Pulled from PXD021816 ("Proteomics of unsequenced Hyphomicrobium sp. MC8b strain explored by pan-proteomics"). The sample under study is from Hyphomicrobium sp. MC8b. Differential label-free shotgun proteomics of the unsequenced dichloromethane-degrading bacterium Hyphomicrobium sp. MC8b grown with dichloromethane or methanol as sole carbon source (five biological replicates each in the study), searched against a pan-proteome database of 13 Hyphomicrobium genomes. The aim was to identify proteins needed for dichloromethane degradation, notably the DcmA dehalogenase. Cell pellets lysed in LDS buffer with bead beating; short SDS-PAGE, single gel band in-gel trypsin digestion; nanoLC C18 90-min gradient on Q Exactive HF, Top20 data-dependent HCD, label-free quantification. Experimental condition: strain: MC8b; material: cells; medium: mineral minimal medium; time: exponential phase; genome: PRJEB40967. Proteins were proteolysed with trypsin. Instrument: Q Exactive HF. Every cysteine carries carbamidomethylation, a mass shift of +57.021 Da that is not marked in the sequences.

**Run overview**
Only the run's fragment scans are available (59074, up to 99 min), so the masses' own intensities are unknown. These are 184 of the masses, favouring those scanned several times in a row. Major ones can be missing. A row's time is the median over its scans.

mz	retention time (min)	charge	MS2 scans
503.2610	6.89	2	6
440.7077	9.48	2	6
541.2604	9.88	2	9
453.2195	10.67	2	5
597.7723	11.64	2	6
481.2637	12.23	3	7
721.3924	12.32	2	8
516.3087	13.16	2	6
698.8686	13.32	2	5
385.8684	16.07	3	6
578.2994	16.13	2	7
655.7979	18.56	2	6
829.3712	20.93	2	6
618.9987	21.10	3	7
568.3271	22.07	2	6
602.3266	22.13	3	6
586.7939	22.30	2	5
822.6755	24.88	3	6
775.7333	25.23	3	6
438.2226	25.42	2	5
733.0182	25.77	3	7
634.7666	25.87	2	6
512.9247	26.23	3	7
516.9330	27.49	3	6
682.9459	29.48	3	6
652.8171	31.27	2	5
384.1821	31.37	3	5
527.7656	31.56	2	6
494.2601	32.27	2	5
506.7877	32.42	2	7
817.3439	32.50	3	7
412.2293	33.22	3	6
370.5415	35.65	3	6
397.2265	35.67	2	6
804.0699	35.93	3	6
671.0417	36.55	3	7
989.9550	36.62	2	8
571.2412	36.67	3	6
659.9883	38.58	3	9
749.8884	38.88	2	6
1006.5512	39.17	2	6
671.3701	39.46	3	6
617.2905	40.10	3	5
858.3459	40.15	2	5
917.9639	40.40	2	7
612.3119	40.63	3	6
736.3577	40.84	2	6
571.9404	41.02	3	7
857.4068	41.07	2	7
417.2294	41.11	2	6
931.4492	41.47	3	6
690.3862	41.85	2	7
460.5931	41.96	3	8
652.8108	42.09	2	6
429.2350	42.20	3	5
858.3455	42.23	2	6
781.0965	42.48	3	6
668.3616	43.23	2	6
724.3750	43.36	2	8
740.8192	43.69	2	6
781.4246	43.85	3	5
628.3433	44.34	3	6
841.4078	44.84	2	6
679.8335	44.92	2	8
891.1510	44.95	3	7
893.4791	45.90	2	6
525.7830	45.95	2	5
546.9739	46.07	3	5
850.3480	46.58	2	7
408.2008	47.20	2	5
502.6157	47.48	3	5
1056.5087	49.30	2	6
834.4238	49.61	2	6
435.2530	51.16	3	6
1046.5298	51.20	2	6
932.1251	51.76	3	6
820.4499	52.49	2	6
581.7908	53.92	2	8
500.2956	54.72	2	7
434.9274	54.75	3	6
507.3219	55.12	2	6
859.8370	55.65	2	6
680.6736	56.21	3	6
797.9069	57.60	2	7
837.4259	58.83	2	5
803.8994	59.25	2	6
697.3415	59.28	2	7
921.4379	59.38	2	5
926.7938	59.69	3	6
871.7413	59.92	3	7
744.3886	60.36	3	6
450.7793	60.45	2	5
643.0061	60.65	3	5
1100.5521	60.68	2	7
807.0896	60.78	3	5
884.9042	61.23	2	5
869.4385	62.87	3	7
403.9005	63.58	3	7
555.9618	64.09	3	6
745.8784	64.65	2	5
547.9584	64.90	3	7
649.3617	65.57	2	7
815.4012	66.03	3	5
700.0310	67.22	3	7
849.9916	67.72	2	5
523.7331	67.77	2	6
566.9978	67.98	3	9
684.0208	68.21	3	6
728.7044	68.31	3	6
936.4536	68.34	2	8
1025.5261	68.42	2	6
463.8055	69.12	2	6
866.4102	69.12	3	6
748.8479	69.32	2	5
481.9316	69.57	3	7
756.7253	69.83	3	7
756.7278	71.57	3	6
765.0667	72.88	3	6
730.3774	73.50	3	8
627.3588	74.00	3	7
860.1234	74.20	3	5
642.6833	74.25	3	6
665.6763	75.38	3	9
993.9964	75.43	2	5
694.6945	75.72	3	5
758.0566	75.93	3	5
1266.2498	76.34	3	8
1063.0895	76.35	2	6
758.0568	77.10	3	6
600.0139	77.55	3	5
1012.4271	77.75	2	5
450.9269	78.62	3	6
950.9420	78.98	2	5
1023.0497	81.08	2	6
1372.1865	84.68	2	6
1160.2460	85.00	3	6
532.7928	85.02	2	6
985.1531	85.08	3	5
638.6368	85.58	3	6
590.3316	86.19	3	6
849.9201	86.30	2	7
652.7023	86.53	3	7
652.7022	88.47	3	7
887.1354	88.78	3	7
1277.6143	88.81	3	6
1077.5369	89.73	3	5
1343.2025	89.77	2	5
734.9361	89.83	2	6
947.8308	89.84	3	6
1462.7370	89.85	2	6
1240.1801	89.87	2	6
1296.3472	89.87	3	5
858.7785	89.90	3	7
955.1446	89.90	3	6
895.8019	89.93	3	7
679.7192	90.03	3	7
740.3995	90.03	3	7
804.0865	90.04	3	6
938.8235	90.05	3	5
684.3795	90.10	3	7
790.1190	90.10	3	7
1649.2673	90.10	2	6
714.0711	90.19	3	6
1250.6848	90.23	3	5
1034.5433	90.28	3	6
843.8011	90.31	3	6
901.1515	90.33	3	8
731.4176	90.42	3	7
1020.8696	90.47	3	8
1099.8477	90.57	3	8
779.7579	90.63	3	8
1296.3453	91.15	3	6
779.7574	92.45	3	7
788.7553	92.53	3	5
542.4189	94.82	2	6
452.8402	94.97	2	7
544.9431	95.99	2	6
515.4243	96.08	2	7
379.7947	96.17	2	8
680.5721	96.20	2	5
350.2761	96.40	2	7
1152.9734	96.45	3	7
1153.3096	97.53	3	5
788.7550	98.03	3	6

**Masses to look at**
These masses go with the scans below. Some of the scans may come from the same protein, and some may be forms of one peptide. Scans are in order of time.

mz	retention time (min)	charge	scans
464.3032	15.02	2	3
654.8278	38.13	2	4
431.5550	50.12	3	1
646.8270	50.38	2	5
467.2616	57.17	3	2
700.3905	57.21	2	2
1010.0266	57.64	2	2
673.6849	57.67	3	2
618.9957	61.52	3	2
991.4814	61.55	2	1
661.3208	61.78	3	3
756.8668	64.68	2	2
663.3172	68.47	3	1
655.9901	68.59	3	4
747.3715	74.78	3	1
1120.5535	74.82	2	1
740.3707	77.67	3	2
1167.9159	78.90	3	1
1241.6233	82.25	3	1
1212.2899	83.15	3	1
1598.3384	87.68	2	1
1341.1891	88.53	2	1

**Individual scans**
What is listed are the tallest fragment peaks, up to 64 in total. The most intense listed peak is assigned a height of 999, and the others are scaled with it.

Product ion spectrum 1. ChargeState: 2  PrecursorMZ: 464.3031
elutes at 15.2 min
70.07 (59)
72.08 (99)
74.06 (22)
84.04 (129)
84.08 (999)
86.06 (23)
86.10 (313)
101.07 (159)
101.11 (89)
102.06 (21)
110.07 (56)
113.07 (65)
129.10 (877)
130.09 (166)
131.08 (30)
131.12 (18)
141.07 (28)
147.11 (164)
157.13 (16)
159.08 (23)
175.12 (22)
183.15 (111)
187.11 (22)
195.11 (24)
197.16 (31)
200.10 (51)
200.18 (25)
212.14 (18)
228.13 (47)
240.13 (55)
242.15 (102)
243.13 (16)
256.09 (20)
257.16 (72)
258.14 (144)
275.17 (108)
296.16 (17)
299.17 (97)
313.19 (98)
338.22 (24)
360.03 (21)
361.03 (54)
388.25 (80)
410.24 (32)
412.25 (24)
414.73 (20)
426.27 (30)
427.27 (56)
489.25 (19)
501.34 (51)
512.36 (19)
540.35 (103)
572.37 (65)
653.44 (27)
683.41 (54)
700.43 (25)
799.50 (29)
Marked peaks: {"147.11": "y1", "275.17": "y2", "388.25": "y3", "501.34": "y4", "572.37": "y5", "700.43": "y6", "799.50": "y7", "427.27": "b4", "540.35": "b5", "653.44": "b6", "129.10": "y1-H2O", "130.09": "y1-NH3", "257.16": "y2-H2O", "258.14": "y2-NH3", "683.41": "y6-NH3", "338.22": "b3-H2O", "410.24": "b4-NH3", "101.11": "a1", "200.18": "a2", "512.36": "a5", "299.17": "int(VQA)", "313.19": "int(QAI)", "412.25": "int(VQAI)", "426.27": "int(QAIL)", "72.08": "immonium V", "84.04": "immonium Q-NH3", "84.08": "immonium K-NH3", "86.10": "immonium L/I", "101.07": "immonium Q"}
Candidate peptides:
  KVQAILQK - 0.99
Source protein: a variant or close relative of ATP synthase subunit beta (atpD, A0A1I7NTC5, Hyphomicrobium facile)

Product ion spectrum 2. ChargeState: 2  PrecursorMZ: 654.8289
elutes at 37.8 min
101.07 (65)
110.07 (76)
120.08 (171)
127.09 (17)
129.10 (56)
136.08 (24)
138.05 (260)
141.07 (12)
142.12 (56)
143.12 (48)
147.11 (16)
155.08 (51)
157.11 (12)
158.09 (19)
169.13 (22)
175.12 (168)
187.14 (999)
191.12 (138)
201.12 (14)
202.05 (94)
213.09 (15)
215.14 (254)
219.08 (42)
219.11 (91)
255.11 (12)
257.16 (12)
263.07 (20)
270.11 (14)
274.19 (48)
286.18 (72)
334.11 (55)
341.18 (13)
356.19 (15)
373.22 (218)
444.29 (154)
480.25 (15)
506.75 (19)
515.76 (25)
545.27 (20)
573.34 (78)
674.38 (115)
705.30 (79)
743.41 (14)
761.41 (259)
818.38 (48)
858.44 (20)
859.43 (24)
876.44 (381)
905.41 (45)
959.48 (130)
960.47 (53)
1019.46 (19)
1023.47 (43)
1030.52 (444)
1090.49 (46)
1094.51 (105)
Marked peaks: {"175.12": "y1", "274.19": "y2", "444.29": "y4", "573.34": "y5", "674.38": "y6", "761.41": "y7", "876.44": "y8", "1023.47": "y9", "1094.51": "y10", "215.14": "b2", "286.18": "b3", "157.11": "y1-H2O", "158.09": "y1-NH3", "257.16": "y2-NH3", "743.41": "y7-H2O", "858.44": "y8-H2O", "959.48": "y9-CH4SO", "1030.52": "y10-CH4SO", "187.14": "a2", "219.08": "int(AM(+15.99))", "263.07": "int(M(+15.99)D)", "334.11": "int(AM(+15.99)D)"}
Candidate peptides:
  TIAM(+15.99)DSTEGLVR - 0.99
Source protein: ATP synthase subunit beta (atpD, A0A1I7NTC5, Hyphomicrobium facile)

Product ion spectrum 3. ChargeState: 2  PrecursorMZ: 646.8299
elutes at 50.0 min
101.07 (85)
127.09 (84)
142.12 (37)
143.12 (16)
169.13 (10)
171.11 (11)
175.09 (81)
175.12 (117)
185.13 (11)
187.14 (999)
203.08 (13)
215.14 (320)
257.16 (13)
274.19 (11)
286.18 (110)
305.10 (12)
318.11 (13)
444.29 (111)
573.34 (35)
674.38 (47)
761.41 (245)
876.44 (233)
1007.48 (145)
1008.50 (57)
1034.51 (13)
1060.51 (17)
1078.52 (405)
Relative to scan 2, this peptide measures about 16.00 Da lighter. The peaks in common include that scan's b3, y1, y2, y4, y5, y6, y7 and y8. Moved by the same mass: that scan's y9 to 1007.48, y10 to 1078.52.
Marked peaks: {"175.12": "y1", "274.19": "y2", "444.29": "y4", "573.34": "y5", "674.38": "y6", "761.41": "y7", "876.44": "y8", "1007.48": "y9", "1078.52": "y10", "215.14": "b2", "286.18": "b3", "257.16": "y2-NH3", "1060.51": "y10-H2O", "187.14": "a2", "143.12": "int(GL-CO)", "171.11": "int(GL)", "175.09": "int(AM-CO)", "185.13": "int(IA)", "203.08": "int(AM)", "318.11": "int(AMD)"}
Candidate peptides:
  TIAMDSTEGLVR - 0.99
Source protein: ATP synthase subunit beta (atpD, A0A1I7NTC5, Hyphomicrobium facile)

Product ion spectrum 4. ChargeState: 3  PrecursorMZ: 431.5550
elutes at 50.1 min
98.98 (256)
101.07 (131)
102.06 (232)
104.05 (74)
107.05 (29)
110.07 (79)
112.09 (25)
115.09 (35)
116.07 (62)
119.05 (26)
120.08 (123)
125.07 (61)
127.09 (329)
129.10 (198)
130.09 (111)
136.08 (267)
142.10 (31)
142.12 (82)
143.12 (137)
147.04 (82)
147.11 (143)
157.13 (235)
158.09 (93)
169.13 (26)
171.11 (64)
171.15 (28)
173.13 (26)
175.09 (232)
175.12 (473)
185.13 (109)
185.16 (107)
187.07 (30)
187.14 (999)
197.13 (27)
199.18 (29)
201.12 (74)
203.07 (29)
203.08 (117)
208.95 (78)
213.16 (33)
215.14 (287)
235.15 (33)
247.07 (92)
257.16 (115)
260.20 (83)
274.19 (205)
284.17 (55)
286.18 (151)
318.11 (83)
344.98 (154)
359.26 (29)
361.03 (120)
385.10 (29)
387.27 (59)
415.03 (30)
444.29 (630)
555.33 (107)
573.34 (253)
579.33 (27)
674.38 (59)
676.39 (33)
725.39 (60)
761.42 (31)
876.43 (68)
Same neutral mass as scan 3, at another charge and at about the same time. Shared peaks include that scan's b3, y1, y2, y4, y5, y6, y7 and y8.
Marked peaks: {"175.12": "y1", "274.19": "y2", "387.27": "y3", "444.29": "y4", "573.34": "y5", "674.38": "y6", "761.42": "y7", "876.43": "y8", "215.14": "b2", "286.18": "b3", "158.09": "y1-NH3", "257.16": "y2-NH3", "555.33": "y5-H2O", "197.13": "b2-H2O", "187.14": "a2", "143.12": "int(GL-CO)", "157.13": "int(IA-CO)", "171.11": "int(GL)", "175.09": "int(AM-CO)", "185.13": "int(IA)", "185.16": "int(LV-CO)", "187.07": "int(EG)", "203.07": "int(DS)", "203.08": "int(AM)", "213.16": "int(LV)", "247.07": "int(MD)", "318.11": "int(AMD)", "102.06": "immonium E", "104.05": "immonium M", "112.09": "immonium R-NH3"}
Candidate peptides:
  TIAMDSTEGLVR - 0.99
Source protein: ATP synthase subunit beta (atpD, A0A1I7NTC5, Hyphomicrobium facile)

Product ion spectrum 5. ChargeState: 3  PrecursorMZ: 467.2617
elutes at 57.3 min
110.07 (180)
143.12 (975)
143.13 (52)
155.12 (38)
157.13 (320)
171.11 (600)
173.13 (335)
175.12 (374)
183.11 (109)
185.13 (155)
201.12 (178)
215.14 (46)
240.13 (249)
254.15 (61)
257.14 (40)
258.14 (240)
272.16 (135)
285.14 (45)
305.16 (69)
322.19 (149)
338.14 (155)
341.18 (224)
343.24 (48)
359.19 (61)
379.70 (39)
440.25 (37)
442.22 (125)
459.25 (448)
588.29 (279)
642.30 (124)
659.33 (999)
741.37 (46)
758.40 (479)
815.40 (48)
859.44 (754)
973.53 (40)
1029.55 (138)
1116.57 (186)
Marked peaks: {"175.12": "y1", "322.19": "y2", "459.25": "y3", "588.29": "y4", "659.33": "y5", "758.40": "y6", "379.70": "y6 2+", "859.44": "y7", "1029.55": "y9", "171.11": "b2", "305.16": "y2-NH3", "442.22": "y3-NH3", "642.30": "y5-NH3", "741.37": "y6-NH3", "143.12": "a2", "157.13": "int(AL-CO)", "173.13": "int(LS-CO)", "183.11": "int(LS-H2O)", "185.13": "int(AL)", "201.12": "int(LS)", "215.14": "int(LT)", "240.13": "int(LSG-H2O)", "254.15": "int(ALS-H2O)", "257.14": "int(HF-CO)", "258.14": "int(LSG)", "272.16": "int(ALS)", "285.14": "int(HF)", "338.14": "int(AEH)", "359.19": "int(SGLT)", "110.07": "immonium H"}
Candidate peptides:
  VALSGLTVAEHFR - 0.98
Source protein: ATP synthase subunit beta (atpD, A0A1I7NTC5, Hyphomicrobium facile)

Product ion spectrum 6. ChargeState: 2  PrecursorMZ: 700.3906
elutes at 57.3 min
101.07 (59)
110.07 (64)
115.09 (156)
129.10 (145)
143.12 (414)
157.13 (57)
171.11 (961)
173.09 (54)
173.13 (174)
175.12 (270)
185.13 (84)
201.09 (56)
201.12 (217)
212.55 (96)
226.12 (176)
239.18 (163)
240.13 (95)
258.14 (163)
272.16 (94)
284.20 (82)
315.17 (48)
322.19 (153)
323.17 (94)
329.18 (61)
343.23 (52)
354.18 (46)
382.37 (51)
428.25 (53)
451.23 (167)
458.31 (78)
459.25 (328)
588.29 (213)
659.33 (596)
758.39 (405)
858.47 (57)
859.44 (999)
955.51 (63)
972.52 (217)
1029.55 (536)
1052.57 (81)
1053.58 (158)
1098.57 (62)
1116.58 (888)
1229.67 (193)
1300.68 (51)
Same neutral mass as scan 5, at another charge and at about the same time. Shared peaks include that scan's y1, y2, y3, y4, y5, y6, y7 and y9.
Marked peaks: {"175.12": "y1", "322.19": "y2", "459.25": "y3", "588.29": "y4", "659.33": "y5", "758.39": "y6", "859.44": "y7", "972.52": "y8", "1029.55": "y9", "1116.58": "y10", "1229.67": "y11", "1300.68": "y12", "171.11": "b2", "284.20": "b3", "428.25": "b5", "955.51": "y8-NH3", "1098.57": "y10-H2O", "143.12": "a2", "157.13": "int(AL-CO)", "173.09": "int(AE-CO)", "173.13": "int(LS-CO)", "185.13": "int(AL)", "201.09": "int(AE)", "201.12": "int(LS)", "240.13": "int(LSG-H2O)", "258.14": "int(LSG)", "272.16": "int(ALS)", "329.18": "int(ALSG)", "110.07": "immonium H"}
Candidate peptides:
  VALSGLTVAEHFR - 0.99
Source protein: ATP synthase subunit beta (atpD, A0A1I7NTC5, Hyphomicrobium facile)

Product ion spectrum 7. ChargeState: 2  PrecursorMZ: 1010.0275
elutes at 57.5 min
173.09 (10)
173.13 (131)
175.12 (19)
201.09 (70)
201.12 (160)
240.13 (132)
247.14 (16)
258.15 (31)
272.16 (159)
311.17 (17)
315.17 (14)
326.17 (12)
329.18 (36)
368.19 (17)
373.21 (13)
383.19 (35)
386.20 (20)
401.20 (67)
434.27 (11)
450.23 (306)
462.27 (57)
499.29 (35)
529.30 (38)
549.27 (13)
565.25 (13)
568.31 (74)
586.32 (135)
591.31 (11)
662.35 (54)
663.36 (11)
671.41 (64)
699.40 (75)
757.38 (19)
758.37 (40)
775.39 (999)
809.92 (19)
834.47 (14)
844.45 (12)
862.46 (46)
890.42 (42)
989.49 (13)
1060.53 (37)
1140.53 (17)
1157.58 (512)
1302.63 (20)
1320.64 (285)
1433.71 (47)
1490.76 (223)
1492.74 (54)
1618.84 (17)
Marked peaks: {"175.12": "y1", "450.23": "y4", "565.25": "y5", "775.39": "y7", "890.42": "y8", "989.49": "y9", "1060.53": "y10", "1157.58": "y11", "1320.64": "y12", "1433.71": "y13", "1490.76": "y14", "1618.84": "y15", "809.92": "y15 2+", "201.12": "b2", "272.16": "b3", "401.20": "b4", "529.30": "b5", "586.32": "b6", "699.40": "b7", "862.46": "b8", "757.38": "y7-H2O", "758.37": "y7-NH3", "1302.63": "y12-H2O", "383.19": "b4-H2O", "568.31": "b6-H2O", "844.45": "b8-H2O", "662.35": "b13-H2O 2+", "173.13": "a2", "373.21": "a4", "834.47": "a8", "173.09": "int(AE-CO)", "201.09": "int(AE)", "240.13": "int(EK-H2O)", "258.15": "int(EK)", "311.17": "int(AEK-H2O)", "315.17": "int(EKG)", "326.17": "int(DPL)", "329.18": "int(AEK)", "386.20": "int(AEKG)", "462.27": "int(KGIY)"}
Candidate peptides:
  SIAEKGIYPAVDPLDSTSR - 0.99
Source protein: ATP synthase subunit beta (atpD, A0A1I7NTC5, Hyphomicrobium facile)

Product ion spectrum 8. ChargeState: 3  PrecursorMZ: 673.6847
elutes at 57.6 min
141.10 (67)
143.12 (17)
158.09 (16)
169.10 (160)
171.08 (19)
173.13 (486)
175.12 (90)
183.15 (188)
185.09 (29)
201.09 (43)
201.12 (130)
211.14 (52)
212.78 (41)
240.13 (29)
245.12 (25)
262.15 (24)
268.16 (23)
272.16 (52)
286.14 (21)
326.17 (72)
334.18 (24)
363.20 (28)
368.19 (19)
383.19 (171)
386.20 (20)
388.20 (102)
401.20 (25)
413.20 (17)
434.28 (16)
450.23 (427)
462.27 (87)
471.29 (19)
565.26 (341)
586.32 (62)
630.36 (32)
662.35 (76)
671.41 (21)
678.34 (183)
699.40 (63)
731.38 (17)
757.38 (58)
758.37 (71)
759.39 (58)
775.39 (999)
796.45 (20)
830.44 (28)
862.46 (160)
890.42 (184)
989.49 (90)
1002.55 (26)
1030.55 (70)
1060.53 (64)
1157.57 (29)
Same neutral mass as scan 7, in a different charge state and at about the same time. The peaks in common include that scan's y1, y4, y5, y7, y8, y9, y10 and y11.
Marked peaks: {"175.12": "y1", "262.15": "y2", "363.20": "y3", "450.23": "y4", "565.26": "y5", "678.34": "y6", "775.39": "y7", "388.20": "y7 2+", "890.42": "y8", "989.49": "y9", "1060.53": "y10", "1157.57": "y11", "201.12": "b2", "272.16": "b3", "401.20": "b4", "586.32": "b6", "699.40": "b7", "862.46": "b8", "1030.55": "b10", "158.09": "y1-NH3", "245.12": "y2-NH3", "757.38": "y7-H2O", "758.37": "y7-NH3", "383.19": "b4-H2O", "662.35": "b13-H2O 2+", "173.13": "a2", "671.41": "a7", "1002.55": "a10", "141.10": "int(PA-CO)", "169.10": "int(PA)", "183.15": "int(PL-CO)", "201.09": "int(AE)", "211.14": "int(PL)", "268.16": "int(PAV)", "286.14": "int(AVD)", "326.17": "int(DPL)", "334.18": "int(GIY)", "386.20": "int(AEKG)", "413.20": "int(PLDS)", "462.27": "int(KGIY)"}
Candidate peptides:
  SIAEKGIYPAVDPLDSTSR - 0.99
Source protein: ATP synthase subunit beta (atpD, A0A1I7NTC5, Hyphomicrobium facile)

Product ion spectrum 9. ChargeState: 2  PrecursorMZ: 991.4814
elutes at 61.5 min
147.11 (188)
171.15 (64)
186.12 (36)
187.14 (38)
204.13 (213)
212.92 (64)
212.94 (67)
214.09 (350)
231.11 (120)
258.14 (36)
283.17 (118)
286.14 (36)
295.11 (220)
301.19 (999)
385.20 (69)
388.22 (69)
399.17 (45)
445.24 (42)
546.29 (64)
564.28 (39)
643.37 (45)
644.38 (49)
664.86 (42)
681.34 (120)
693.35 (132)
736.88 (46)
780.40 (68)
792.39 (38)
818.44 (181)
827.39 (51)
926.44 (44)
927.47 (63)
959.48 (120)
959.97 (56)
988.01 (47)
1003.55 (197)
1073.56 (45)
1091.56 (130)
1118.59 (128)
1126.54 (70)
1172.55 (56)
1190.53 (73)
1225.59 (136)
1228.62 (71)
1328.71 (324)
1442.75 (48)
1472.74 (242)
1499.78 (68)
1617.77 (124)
Marked peaks: {"147.11": "y1", "204.13": "y2", "301.19": "y3", "388.22": "y4", "445.24": "y5", "546.29": "y6", "693.35": "y7", "1091.56": "y11", "1228.62": "y12", "1472.74": "y14", "736.88": "y14 2+", "295.11": "b2", "1190.53": "b10", "186.12": "y2-H2O", "283.17": "y3-H2O", "1073.56": "y11-H2O", "792.39": "y15-NH3 2+", "231.11": "b2-CH4SO", "1126.54": "b10-CH4SO", "1225.59": "b11-CH4SO", "1617.77": "b15-CH4SO", "959.48": "parent-CH4SO 2+", "681.34": "int(PFHVAE)"}
Candidate peptides:
  FM(+15.99)SQPFHVAEVFTGSPGK - 0.99
Source protein: ATP synthase subunit beta (atpD, A0A1I7NTC5, Hyphomicrobium facile)

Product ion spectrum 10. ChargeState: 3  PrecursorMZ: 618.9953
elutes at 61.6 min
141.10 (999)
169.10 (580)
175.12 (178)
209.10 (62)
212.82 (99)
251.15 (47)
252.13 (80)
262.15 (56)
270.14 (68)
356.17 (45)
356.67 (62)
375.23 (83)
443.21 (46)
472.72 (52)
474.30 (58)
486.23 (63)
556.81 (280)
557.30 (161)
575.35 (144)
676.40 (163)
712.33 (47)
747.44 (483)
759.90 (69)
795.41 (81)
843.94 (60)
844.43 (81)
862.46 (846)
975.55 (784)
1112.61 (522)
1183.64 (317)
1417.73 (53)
Marked peaks: {"175.12": "y1", "262.15": "y2", "375.23": "y3", "474.30": "y4", "575.35": "y5", "676.40": "y6", "747.44": "y7", "862.46": "y8", "975.55": "y9", "1112.61": "y10", "556.81": "y10 2+", "1183.64": "y11", "1417.73": "y13", "759.90": "y14 2+", "795.41": "y15 2+", "843.94": "y16 2+", "169.10": "b2", "141.10": "a2", "209.10": "int(AH)", "251.15": "int(HL)", "252.13": "int(PAT-H2O)", "270.14": "int(PAT)", "356.17": "int(FAH)", "443.21": "int(SFAH)"}
Candidate peptides:
  PAPATSFAHLDATTVLSR - 0.99
Source protein: a variant or close relative of ATP synthase subunit beta (atpD, A0A1I7NTC5, Hyphomicrobium facile)

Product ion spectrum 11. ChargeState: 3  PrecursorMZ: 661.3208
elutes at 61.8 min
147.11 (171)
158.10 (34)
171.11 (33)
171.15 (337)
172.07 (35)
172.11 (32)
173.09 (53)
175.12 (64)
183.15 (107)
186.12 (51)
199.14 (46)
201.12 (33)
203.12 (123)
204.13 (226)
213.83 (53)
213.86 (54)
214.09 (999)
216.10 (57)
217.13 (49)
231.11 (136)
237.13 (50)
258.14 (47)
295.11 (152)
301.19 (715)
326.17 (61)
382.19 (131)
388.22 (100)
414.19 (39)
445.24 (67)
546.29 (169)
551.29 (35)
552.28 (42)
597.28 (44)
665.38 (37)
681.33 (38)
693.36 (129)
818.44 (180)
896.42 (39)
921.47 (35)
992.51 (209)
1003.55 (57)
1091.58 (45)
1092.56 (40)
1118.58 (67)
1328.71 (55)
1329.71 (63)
Same neutral mass as scan 9, in a different charge state and at about the same time. The peaks in common include scan 9's y1, y2, y3, y4, y5, y6, y7 and y11.
Marked peaks: {"147.11": "y1", "204.13": "y2", "301.19": "y3", "388.22": "y4", "445.24": "y5", "546.29": "y6", "693.36": "y7", "921.47": "y9", "992.51": "y10", "1091.58": "y11", "295.11": "b2", "186.12": "y2-H2O", "231.11": "b2-CH4SO", "382.19": "int(PFH)"}
Candidate peptides:
  FM(+15.99)SQPFHVAEVFTGSPGK - 0.99
Source protein: ATP synthase subunit beta (atpD, A0A1I7NTC5, Hyphomicrobium facile)

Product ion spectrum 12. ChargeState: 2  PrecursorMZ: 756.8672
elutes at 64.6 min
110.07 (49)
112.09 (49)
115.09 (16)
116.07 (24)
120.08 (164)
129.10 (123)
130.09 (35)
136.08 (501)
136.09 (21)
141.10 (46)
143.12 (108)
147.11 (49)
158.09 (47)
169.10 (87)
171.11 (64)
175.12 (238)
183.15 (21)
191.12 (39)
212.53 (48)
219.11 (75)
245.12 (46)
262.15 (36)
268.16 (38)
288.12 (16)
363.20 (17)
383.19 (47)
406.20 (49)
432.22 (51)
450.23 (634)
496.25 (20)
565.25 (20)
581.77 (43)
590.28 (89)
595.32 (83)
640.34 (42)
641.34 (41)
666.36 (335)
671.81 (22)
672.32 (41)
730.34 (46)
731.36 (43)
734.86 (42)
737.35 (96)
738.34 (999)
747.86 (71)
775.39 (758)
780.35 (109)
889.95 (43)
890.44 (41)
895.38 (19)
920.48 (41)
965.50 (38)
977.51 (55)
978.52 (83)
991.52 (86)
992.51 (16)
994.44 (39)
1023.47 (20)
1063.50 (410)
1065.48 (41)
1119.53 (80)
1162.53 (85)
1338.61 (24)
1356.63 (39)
Against scan 8, this peptide measures about 506.31 Da lighter. Recurring here: scan 8's y1, y2, y3, y4, y5 and y7.
Marked peaks: {"175.12": "y1", "262.15": "y2", "363.20": "y3", "450.23": "y4", "565.25": "y5", "775.39": "y7", "590.28": "y11 2+", "671.81": "y12 2+", "171.11": "b2", "738.34": "b7", "1063.50": "b10", "1338.61": "b13", "158.09": "y1-NH3", "245.12": "y2-NH3", "432.22": "y4-H2O", "895.38": "y8-NH3", "994.44": "y9-NH3", "1065.48": "y10-NH3", "1162.53": "y11-NH3", "581.77": "y11-NH3 2+", "143.12": "a2", "747.86": "parent-H2O 2+", "141.10": "int(PA-CO)", "169.10": "int(PA)", "268.16": "int(PAV)", "112.09": "immonium R-NH3", "136.08": "immonium Y"}
Candidate peptides:
  GIYPAVDPLDSTSR, carrying a sodium ion in place of a proton (+21.982 Da) at an undetermined site - 0.90
Source protein: ATP synthase subunit beta (atpD, A0A1I7NTC5, Hyphomicrobium facile)

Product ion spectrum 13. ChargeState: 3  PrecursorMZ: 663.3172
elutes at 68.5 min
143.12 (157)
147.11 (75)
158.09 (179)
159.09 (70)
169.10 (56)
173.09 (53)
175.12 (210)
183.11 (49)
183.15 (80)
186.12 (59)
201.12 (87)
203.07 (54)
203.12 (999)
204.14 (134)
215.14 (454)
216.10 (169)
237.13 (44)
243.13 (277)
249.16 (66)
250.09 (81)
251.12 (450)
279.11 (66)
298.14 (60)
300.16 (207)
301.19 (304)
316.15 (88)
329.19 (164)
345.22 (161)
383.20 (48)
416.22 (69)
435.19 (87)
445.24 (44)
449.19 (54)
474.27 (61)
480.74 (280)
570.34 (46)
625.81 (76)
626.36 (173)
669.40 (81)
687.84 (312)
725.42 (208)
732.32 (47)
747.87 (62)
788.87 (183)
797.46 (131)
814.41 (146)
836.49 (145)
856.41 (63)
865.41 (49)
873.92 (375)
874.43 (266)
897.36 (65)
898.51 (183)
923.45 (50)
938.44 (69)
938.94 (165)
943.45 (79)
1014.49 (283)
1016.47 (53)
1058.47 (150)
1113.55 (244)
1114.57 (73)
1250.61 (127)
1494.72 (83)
Relative to scan 9, this peptide measures about 5.98 Da heavier. Recurring here: that scan's y1, y2, y3 and y5.
Marked peaks: {"147.11": "y1", "204.14": "y2", "301.19": "y3", "445.24": "y5", "943.45": "y9", "1014.49": "y10", "1113.55": "y11", "1250.61": "y12", "625.81": "y12 2+", "1494.72": "y14", "747.87": "y14 2+", "279.11": "b2", "186.12": "y2-H2O", "251.12": "a2"}
Candidate peptides:
  FMSQPFHVAEVFTGSPGK + a sodium ion in place of a proton (+21.982 Da) (site open) - 0.90
Source protein: ATP synthase subunit beta (atpD, A0A1I7NTC5, Hyphomicrobium facile)

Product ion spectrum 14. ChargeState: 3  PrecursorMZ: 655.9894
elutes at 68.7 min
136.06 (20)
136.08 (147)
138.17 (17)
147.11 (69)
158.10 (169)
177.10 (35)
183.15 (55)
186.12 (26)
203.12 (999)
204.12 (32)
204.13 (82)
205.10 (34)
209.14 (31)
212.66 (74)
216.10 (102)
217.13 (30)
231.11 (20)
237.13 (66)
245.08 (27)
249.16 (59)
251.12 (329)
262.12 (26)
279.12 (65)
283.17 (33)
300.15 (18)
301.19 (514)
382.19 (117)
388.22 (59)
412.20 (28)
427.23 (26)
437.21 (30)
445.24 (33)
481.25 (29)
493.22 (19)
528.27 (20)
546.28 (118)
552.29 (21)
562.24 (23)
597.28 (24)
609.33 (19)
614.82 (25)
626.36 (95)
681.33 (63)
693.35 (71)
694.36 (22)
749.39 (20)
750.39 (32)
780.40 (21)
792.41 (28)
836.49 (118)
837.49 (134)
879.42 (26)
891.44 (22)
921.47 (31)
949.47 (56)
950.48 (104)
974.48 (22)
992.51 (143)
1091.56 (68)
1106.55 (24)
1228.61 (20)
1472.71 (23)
Relative to scan 11, the neutral mass is about 15.99 Da lighter. The peaks in common include scan 11's y2, y3, y4, y5, y6, y7, y9 and y10. Moved by the same mass: scan 11's b2 to 279.12.
Marked peaks: {"147.11": "y1", "204.13": "y2", "301.19": "y3", "388.22": "y4", "445.24": "y5", "546.28": "y6", "693.35": "y7", "921.47": "y9", "992.51": "y10", "1091.56": "y11", "1228.61": "y12", "614.82": "y12 2+", "279.12": "b2", "186.12": "y2-H2O", "283.17": "y3-H2O", "427.23": "y5-H2O", "528.27": "y6-H2O", "974.48": "y10-H2O", "792.41": "y15-NH3 2+", "251.12": "a2", "300.15": "int(VAE)", "382.19": "int(PFH)", "437.21": "int(HVAE)", "481.25": "int(PFHV)", "552.29": "int(PFHVA)", "681.33": "int(PFHVAE)"}
Candidate peptides:
  FMSQPFHVAEVFTGSPGK - 0.99
Source protein: ATP synthase subunit beta (atpD, A0A1I7NTC5, Hyphomicrobium facile)

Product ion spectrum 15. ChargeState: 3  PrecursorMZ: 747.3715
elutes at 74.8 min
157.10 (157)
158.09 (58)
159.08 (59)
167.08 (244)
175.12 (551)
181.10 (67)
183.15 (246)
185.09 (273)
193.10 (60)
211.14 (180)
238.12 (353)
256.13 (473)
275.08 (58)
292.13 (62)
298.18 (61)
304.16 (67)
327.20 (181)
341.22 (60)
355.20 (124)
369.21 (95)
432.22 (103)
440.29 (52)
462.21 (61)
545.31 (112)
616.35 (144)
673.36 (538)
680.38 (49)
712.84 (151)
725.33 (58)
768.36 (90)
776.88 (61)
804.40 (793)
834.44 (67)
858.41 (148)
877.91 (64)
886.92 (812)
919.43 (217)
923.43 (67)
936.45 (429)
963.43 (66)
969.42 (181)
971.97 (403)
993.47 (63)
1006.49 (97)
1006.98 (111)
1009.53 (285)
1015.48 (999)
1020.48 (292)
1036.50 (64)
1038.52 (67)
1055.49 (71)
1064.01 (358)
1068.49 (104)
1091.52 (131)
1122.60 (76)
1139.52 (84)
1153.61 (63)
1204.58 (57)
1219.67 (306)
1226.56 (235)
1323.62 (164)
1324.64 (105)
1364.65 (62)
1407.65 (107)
Marked peaks: none
Candidate peptides: no peptide assigned

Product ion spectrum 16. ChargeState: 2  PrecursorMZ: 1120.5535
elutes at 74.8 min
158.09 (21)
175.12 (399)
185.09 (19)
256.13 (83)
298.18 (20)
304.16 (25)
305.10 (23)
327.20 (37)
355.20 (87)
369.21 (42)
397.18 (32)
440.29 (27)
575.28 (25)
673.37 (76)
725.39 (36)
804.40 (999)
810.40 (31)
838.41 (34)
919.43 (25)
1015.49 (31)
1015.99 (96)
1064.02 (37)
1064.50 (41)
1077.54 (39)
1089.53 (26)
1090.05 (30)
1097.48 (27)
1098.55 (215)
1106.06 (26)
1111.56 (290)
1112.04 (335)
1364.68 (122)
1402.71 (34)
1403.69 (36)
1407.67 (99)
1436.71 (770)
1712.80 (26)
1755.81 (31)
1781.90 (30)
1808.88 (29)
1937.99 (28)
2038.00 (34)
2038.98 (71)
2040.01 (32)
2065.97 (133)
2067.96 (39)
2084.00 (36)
Marked peaks: none
Candidate peptides: unassigned

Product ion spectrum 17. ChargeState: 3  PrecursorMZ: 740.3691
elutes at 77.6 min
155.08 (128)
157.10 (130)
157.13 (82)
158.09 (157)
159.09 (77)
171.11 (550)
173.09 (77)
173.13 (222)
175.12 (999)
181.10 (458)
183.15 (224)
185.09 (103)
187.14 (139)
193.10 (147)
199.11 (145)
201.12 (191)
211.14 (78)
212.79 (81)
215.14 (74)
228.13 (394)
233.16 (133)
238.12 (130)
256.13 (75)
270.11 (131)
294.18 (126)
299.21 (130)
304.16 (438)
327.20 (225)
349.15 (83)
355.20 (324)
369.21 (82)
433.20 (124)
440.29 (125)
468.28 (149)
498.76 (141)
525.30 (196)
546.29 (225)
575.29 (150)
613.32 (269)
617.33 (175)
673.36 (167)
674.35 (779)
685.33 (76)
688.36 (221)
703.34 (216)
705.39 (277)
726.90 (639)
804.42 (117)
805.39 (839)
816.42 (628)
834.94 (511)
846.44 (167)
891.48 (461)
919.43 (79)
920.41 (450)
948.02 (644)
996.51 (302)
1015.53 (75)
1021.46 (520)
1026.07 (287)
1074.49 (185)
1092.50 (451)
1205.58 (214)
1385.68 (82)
Marked peaks: {"175.12": "y1", "304.16": "y2", "433.20": "y3", "546.29": "y4", "617.33": "y5", "674.35": "y6", "805.39": "y7", "920.41": "y8", "1021.46": "y9", "1092.50": "y10", "1205.58": "y11", "211.14": "b2", "369.21": "b4", "468.28": "b5", "525.30": "b6", "688.36": "b7", "816.42": "b8", "158.09": "y1-NH3", "1074.49": "y10-H2O", "1385.68": "y13-H2O", "996.51": "b10-H2O", "183.15": "a2", "440.29": "a5", "155.08": "int(AT-H2O)", "157.10": "int(VG)", "171.11": "int(AV)", "173.09": "int(AT)", "181.10": "int(PT-H2O)", "185.09": "int(PS)", "187.14": "int(TL-CO)", "199.11": "int(PT)", "215.14": "int(TL)", "228.13": "int(AVG)", "238.12": "int(PSA-H2O)", "256.13": "int(PSA)", "349.15": "int(GYQ)", "355.20": "int(PSAV)"}
Candidate peptides:
  IPSAVGYQPTLATDMGALQ(+0.98)ER - 0.99
Source protein: ATP synthase subunit beta (atpD, A0A1I7NTC5, Hyphomicrobium facile)

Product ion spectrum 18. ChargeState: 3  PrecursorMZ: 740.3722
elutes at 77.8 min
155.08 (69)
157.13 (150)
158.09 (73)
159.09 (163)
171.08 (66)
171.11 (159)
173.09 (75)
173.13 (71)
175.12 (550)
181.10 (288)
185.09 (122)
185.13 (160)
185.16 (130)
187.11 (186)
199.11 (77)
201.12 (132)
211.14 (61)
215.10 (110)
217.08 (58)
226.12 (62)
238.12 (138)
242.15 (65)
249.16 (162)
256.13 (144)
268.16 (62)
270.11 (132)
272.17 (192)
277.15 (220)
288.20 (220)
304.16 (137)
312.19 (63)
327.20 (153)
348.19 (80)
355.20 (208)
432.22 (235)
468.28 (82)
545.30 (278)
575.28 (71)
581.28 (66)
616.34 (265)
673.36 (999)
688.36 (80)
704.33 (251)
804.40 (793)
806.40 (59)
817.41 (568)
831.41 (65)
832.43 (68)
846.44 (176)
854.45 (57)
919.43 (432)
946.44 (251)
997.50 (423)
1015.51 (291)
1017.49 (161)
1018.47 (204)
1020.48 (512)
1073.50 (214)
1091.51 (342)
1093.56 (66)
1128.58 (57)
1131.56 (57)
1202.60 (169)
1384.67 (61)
Same precursor as scan 17 and at about the same time. A modification may sit on another residue here, which would move the fragments between the two sites. Shared peaks include that scan's b2, b5, b7, y1 and y2.
Marked peaks: {"175.12": "y1", "304.16": "y2", "432.22": "y3", "545.30": "y4", "616.34": "y5", "673.36": "y6", "804.40": "y7", "919.43": "y8", "1020.48": "y9", "1091.51": "y10", "211.14": "b2", "468.28": "b5", "688.36": "b7", "817.41": "b8", "1015.51": "b10", "1128.58": "b11", "158.09": "y1-NH3", "1073.50": "y10-H2O", "997.50": "b10-H2O", "155.08": "int(AT-H2O)", "157.13": "int(LA-CO)", "171.11": "int(AV)", "173.09": "int(AT)", "181.10": "int(PT-H2O)", "185.09": "int(PS)", "185.13": "int(LA)", "199.11": "int(PT)", "217.08": "int(TD)", "238.12": "int(PSA-H2O)", "242.15": "int(LQ)", "256.13": "int(PSA)", "312.19": "int(PTL)", "355.20": "int(PSAV)"}
Candidate peptides:
  IPSAVGYQ(+0.98)PTLATDMGALQER - 0.98
Source protein: ATP synthase subunit beta (atpD, A0A1I7NTC5, Hyphomicrobium facile)

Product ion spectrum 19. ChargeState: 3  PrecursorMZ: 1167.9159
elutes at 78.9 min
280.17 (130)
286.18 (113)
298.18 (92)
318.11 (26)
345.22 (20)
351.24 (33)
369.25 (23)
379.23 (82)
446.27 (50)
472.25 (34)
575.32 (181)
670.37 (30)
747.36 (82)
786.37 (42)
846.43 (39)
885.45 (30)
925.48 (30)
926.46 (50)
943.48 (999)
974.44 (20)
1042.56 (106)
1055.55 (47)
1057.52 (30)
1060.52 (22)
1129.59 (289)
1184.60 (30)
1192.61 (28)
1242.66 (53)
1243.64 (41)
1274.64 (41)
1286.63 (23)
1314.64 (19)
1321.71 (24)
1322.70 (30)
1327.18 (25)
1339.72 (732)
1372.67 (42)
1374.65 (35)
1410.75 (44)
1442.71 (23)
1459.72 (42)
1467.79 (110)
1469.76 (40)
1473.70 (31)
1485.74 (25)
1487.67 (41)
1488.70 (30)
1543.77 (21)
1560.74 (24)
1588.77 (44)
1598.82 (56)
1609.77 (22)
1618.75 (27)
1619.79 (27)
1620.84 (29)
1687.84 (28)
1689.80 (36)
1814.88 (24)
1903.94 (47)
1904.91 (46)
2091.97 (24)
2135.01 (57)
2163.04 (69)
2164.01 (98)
Marked peaks: none
Candidate peptides: unassigned

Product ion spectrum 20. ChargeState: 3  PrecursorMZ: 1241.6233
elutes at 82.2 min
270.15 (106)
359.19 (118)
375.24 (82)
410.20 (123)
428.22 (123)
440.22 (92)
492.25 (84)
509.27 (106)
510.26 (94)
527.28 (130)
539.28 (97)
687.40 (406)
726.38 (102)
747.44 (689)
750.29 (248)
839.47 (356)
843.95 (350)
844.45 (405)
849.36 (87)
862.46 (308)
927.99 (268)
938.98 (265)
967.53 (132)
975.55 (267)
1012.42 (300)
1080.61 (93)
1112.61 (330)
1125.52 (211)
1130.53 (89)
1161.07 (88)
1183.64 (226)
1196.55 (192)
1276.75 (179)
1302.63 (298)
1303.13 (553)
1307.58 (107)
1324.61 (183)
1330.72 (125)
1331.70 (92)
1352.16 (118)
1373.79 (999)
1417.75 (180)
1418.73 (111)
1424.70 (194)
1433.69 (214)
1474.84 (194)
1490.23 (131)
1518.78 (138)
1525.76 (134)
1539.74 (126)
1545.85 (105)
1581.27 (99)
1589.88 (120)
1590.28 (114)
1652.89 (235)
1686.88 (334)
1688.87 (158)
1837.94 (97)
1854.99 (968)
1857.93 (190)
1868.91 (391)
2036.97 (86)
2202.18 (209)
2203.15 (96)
Against scan 10, the neutral mass is about 1867.88 Da heavier. The peaks in common include scan 10's y3, y7, y8, y9, y10, y11, y13 and y16 2+. Shifted by that mass: scan 10's b2 to 2036.97 (b20 here).
Marked peaks: {"375.24": "y3", "747.44": "y7", "862.46": "y8", "975.55": "y9", "1112.61": "y10", "1183.64": "y11", "1330.72": "y12", "1417.75": "y13", "1518.78": "y14", "1686.88": "y16", "843.95": "y16 2+", "1854.99": "y18", "927.99": "y18 2+", "1161.07": "y22 2+", "1302.63": "y25 2+", "1352.16": "y26 2+", "1433.69": "y27 2+", "1490.23": "y28 2+", "1525.76": "y29 2+", "359.19": "b4", "1539.74": "b15", "1868.91": "b18", "2036.97": "b20", "844.45": "y8-H2O", "1837.94": "y18-NH3", "1424.70": "y27-H2O 2+", "1581.27": "y30-NH3 2+", "428.22": "b5-H2O", "527.28": "b6-H2O", "726.38": "b8-H2O", "839.47": "b9-H2O", "270.15": "int(PAT)", "1303.13": "y25 2+ isotope"}
Candidate peptides:
  GSITSVQAIYVPADDLTDPAPATSFAHLDATTVLSR with a sodium ion in place of a proton (+21.982 Da) (unlocalised) - 0.90
Source protein: a variant or close relative of ATP synthase subunit beta (atpD, A0A1I7NTC5, Hyphomicrobium facile)

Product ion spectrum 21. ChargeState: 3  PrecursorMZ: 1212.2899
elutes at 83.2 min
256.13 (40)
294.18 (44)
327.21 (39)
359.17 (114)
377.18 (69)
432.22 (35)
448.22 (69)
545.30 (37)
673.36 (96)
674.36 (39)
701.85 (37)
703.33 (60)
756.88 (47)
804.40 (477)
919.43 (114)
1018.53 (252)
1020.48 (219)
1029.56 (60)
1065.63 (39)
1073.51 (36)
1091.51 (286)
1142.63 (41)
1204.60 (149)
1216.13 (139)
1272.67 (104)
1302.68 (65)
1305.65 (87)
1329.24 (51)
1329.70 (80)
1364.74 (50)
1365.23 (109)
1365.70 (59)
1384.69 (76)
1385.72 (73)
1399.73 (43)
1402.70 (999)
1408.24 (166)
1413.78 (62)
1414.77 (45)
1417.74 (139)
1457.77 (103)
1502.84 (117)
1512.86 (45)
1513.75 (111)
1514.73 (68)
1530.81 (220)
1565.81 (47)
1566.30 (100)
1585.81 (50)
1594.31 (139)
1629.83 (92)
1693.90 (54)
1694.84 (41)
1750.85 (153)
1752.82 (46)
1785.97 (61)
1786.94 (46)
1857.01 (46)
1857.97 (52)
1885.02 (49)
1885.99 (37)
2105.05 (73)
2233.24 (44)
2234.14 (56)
Against scan 18, this peptide measures about 1415.75 Da heavier. The peaks in common include scan 18's y3, y4, y6, y7, y8, y9 and y10.
Marked peaks: {"432.22": "y3", "545.30": "y4", "673.36": "y6", "804.40": "y7", "919.43": "y8", "1020.48": "y9", "1091.51": "y10", "1305.65": "y12", "1402.70": "y13", "701.85": "y13 2+", "1750.85": "y16", "2105.05": "y20", "1364.74": "y26 2+", "1408.24": "y27 2+", "1457.77": "y28 2+", "1565.81": "y30 2+", "1594.31": "y31 2+", "1629.83": "y32 2+", "377.18": "b3", "448.22": "b4", "1204.60": "b12", "1417.74": "b14", "1530.81": "b15", "1785.97": "b18", "1885.02": "b19", "1216.13": "b24 2+", "1272.67": "b25 2+", "1384.69": "y13-H2O", "756.88": "y14-H2O 2+", "1585.81": "y31-NH3 2+", "359.17": "b3-H2O", "1399.73": "b14-H2O", "1502.84": "a15", "1857.01": "a19", "256.13": "int(PSA)", "1365.23": "y26 2+ isotope", "1566.30": "y30 2+ isotope"}
Candidate peptides:
  FTQAGSEVSALLGRIPSAVGYQPTLATDMGALQER - 0.99
Source protein: ATP synthase subunit beta (atpD, A0A1I7NTC5, Hyphomicrobium facile)

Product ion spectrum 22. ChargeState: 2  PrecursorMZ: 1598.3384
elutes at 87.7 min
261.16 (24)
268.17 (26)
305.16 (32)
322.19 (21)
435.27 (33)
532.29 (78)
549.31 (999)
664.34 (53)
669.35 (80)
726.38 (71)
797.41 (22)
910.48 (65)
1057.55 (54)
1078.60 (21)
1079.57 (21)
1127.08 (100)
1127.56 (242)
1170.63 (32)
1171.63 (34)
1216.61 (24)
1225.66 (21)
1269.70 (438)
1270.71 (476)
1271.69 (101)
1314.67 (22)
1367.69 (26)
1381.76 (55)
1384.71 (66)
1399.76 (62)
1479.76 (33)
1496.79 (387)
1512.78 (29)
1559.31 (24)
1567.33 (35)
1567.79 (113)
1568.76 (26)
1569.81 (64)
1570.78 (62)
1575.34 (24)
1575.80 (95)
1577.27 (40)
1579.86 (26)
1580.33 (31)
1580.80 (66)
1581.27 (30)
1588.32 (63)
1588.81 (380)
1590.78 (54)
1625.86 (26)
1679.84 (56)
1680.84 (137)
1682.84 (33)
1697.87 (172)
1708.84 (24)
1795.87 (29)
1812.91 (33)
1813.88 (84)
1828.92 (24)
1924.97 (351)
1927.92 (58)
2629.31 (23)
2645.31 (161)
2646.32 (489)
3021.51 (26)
Marked peaks: {"322.19": "y2", "435.27": "y3", "549.31": "y4", "664.34": "y5", "910.48": "y7", "1057.55": "y8", "1170.63": "y9", "1269.70": "y10", "1384.71": "y11", "1512.78": "y12", "1569.81": "y13", "1697.87": "y14", "1812.91": "y15", "1127.08": "y18 2+", "1078.60": "b11", "1225.66": "b12", "1381.76": "b13", "1496.79": "b14", "1924.97": "b18", "2645.31": "b24", "305.16": "y2-NH3", "532.29": "y4-NH3", "1367.69": "y11-NH3", "1679.84": "y14-H2O", "1680.84": "y14-NH3", "1795.87": "y15-NH3", "1479.76": "b14-NH3", "1314.67": "b24-NH3 2+", "1588.32": "parent-H2O 2+", "1588.81": "parent-NH3 2+", "261.16": "int(LF)", "1171.63": "y9 isotope", "1270.71": "y10 isotope", "2646.32": "b24 isotope"}
Candidate peptides:
  VALSGLTVAEHFRDQGQDVLFFVDNIFR isolated at M+2 - 0.99
Source protein: ATP synthase subunit beta (atpD, A0A1I7NTC5, Hyphomicrobium facile)

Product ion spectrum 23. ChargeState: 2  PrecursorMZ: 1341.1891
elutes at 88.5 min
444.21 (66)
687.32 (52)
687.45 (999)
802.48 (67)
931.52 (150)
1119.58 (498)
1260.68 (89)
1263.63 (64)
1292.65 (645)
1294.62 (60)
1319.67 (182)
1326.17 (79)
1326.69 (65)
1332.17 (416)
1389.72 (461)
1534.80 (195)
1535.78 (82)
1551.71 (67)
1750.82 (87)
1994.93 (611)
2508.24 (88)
Marked peaks: {"687.45": "y6", "802.48": "y7", "931.52": "y8", "1260.68": "y11", "1389.72": "y12", "1119.58": "y20 2+", "444.21": "b4", "1292.65": "b12", "1994.93": "b18", "1332.17": "parent-H2O 2+"}
Candidate peptides:
  SLQDIIAILGMDELSEEDKLTVAR and a sodium ion in place of a proton (+21.982 Da), position not fixed by the fragments - 0.40
Source protein: ATP synthase subunit beta (atpD, A0A1I7NTC5, Hyphomicrobium facile), if the peptide is right

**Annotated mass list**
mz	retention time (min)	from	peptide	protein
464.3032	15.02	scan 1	KVQAILQK	a variant or close relative of atpD
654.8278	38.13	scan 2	TIAM(+15.99)DSTEGLVR	atpD
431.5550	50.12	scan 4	TIAMDSTEGLVR	atpD
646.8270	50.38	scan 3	TIAMDSTEGLVR	atpD
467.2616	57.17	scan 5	VALSGLTVAEHFR	atpD
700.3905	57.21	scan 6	VALSGLTVAEHFR	atpD
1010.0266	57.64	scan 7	SIAEKGIYPAVDPLDSTSR	atpD
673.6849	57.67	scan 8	SIAEKGIYPAVDPLDSTSR	atpD
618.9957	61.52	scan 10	PAPATSFAHLDATTVLSR	a variant or close relative of atpD
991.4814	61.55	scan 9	FM(+15.99)SQPFHVAEVFTGSPGK	atpD
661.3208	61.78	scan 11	FM(+15.99)SQPFHVAEVFTGSPGK	atpD
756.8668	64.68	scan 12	GIYPAVDPLDSTSR plus a sodium ion in place of a proton (+21.982 Da), site not determined	atpD
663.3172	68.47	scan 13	FMSQPFHVAEVFTGSPGK and a sodium ion in place of a proton (+21.982 Da), position not fixed by the fragments	atpD
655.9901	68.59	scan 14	FMSQPFHVAEVFTGSPGK	atpD
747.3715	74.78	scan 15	unknown	-
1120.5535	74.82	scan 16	unknown	-
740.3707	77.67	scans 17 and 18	IPSAVGYQPTLATDMGALQ(+0.98)ER	atpD
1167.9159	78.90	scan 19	unknown	-
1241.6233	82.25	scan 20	GSITSVQAIYVPADDLTDPAPATSFAHLDATTVLSR with a sodium ion in place of a proton (+21.982 Da); the site is not settled	a variant or close relative of atpD
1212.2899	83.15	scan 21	FTQAGSEVSALLGRIPSAVGYQPTLATDMGALQER	atpD
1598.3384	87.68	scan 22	VALSGLTVAEHFRDQGQDVLFFVDNIFR isolated at M+2	atpD
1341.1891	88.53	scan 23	SLQDIIAILGMDELSEEDKLTVAR with a sodium ion in place of a proton (+21.982 Da) (unlocalised) (only a guess)	atpD, if the peptide is right

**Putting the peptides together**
- Scans 1, 2, 3, 4, 5, 6, 7, 8, 9, 10, 11, 12, 13, 14, 17, 18, 20, 21 and 22: 11 peptides of ATP synthase subunit beta (atpD, A0A1I7NTC5, Hyphomicrobium facile) or of its close relatives. Scan 23 may belong here too.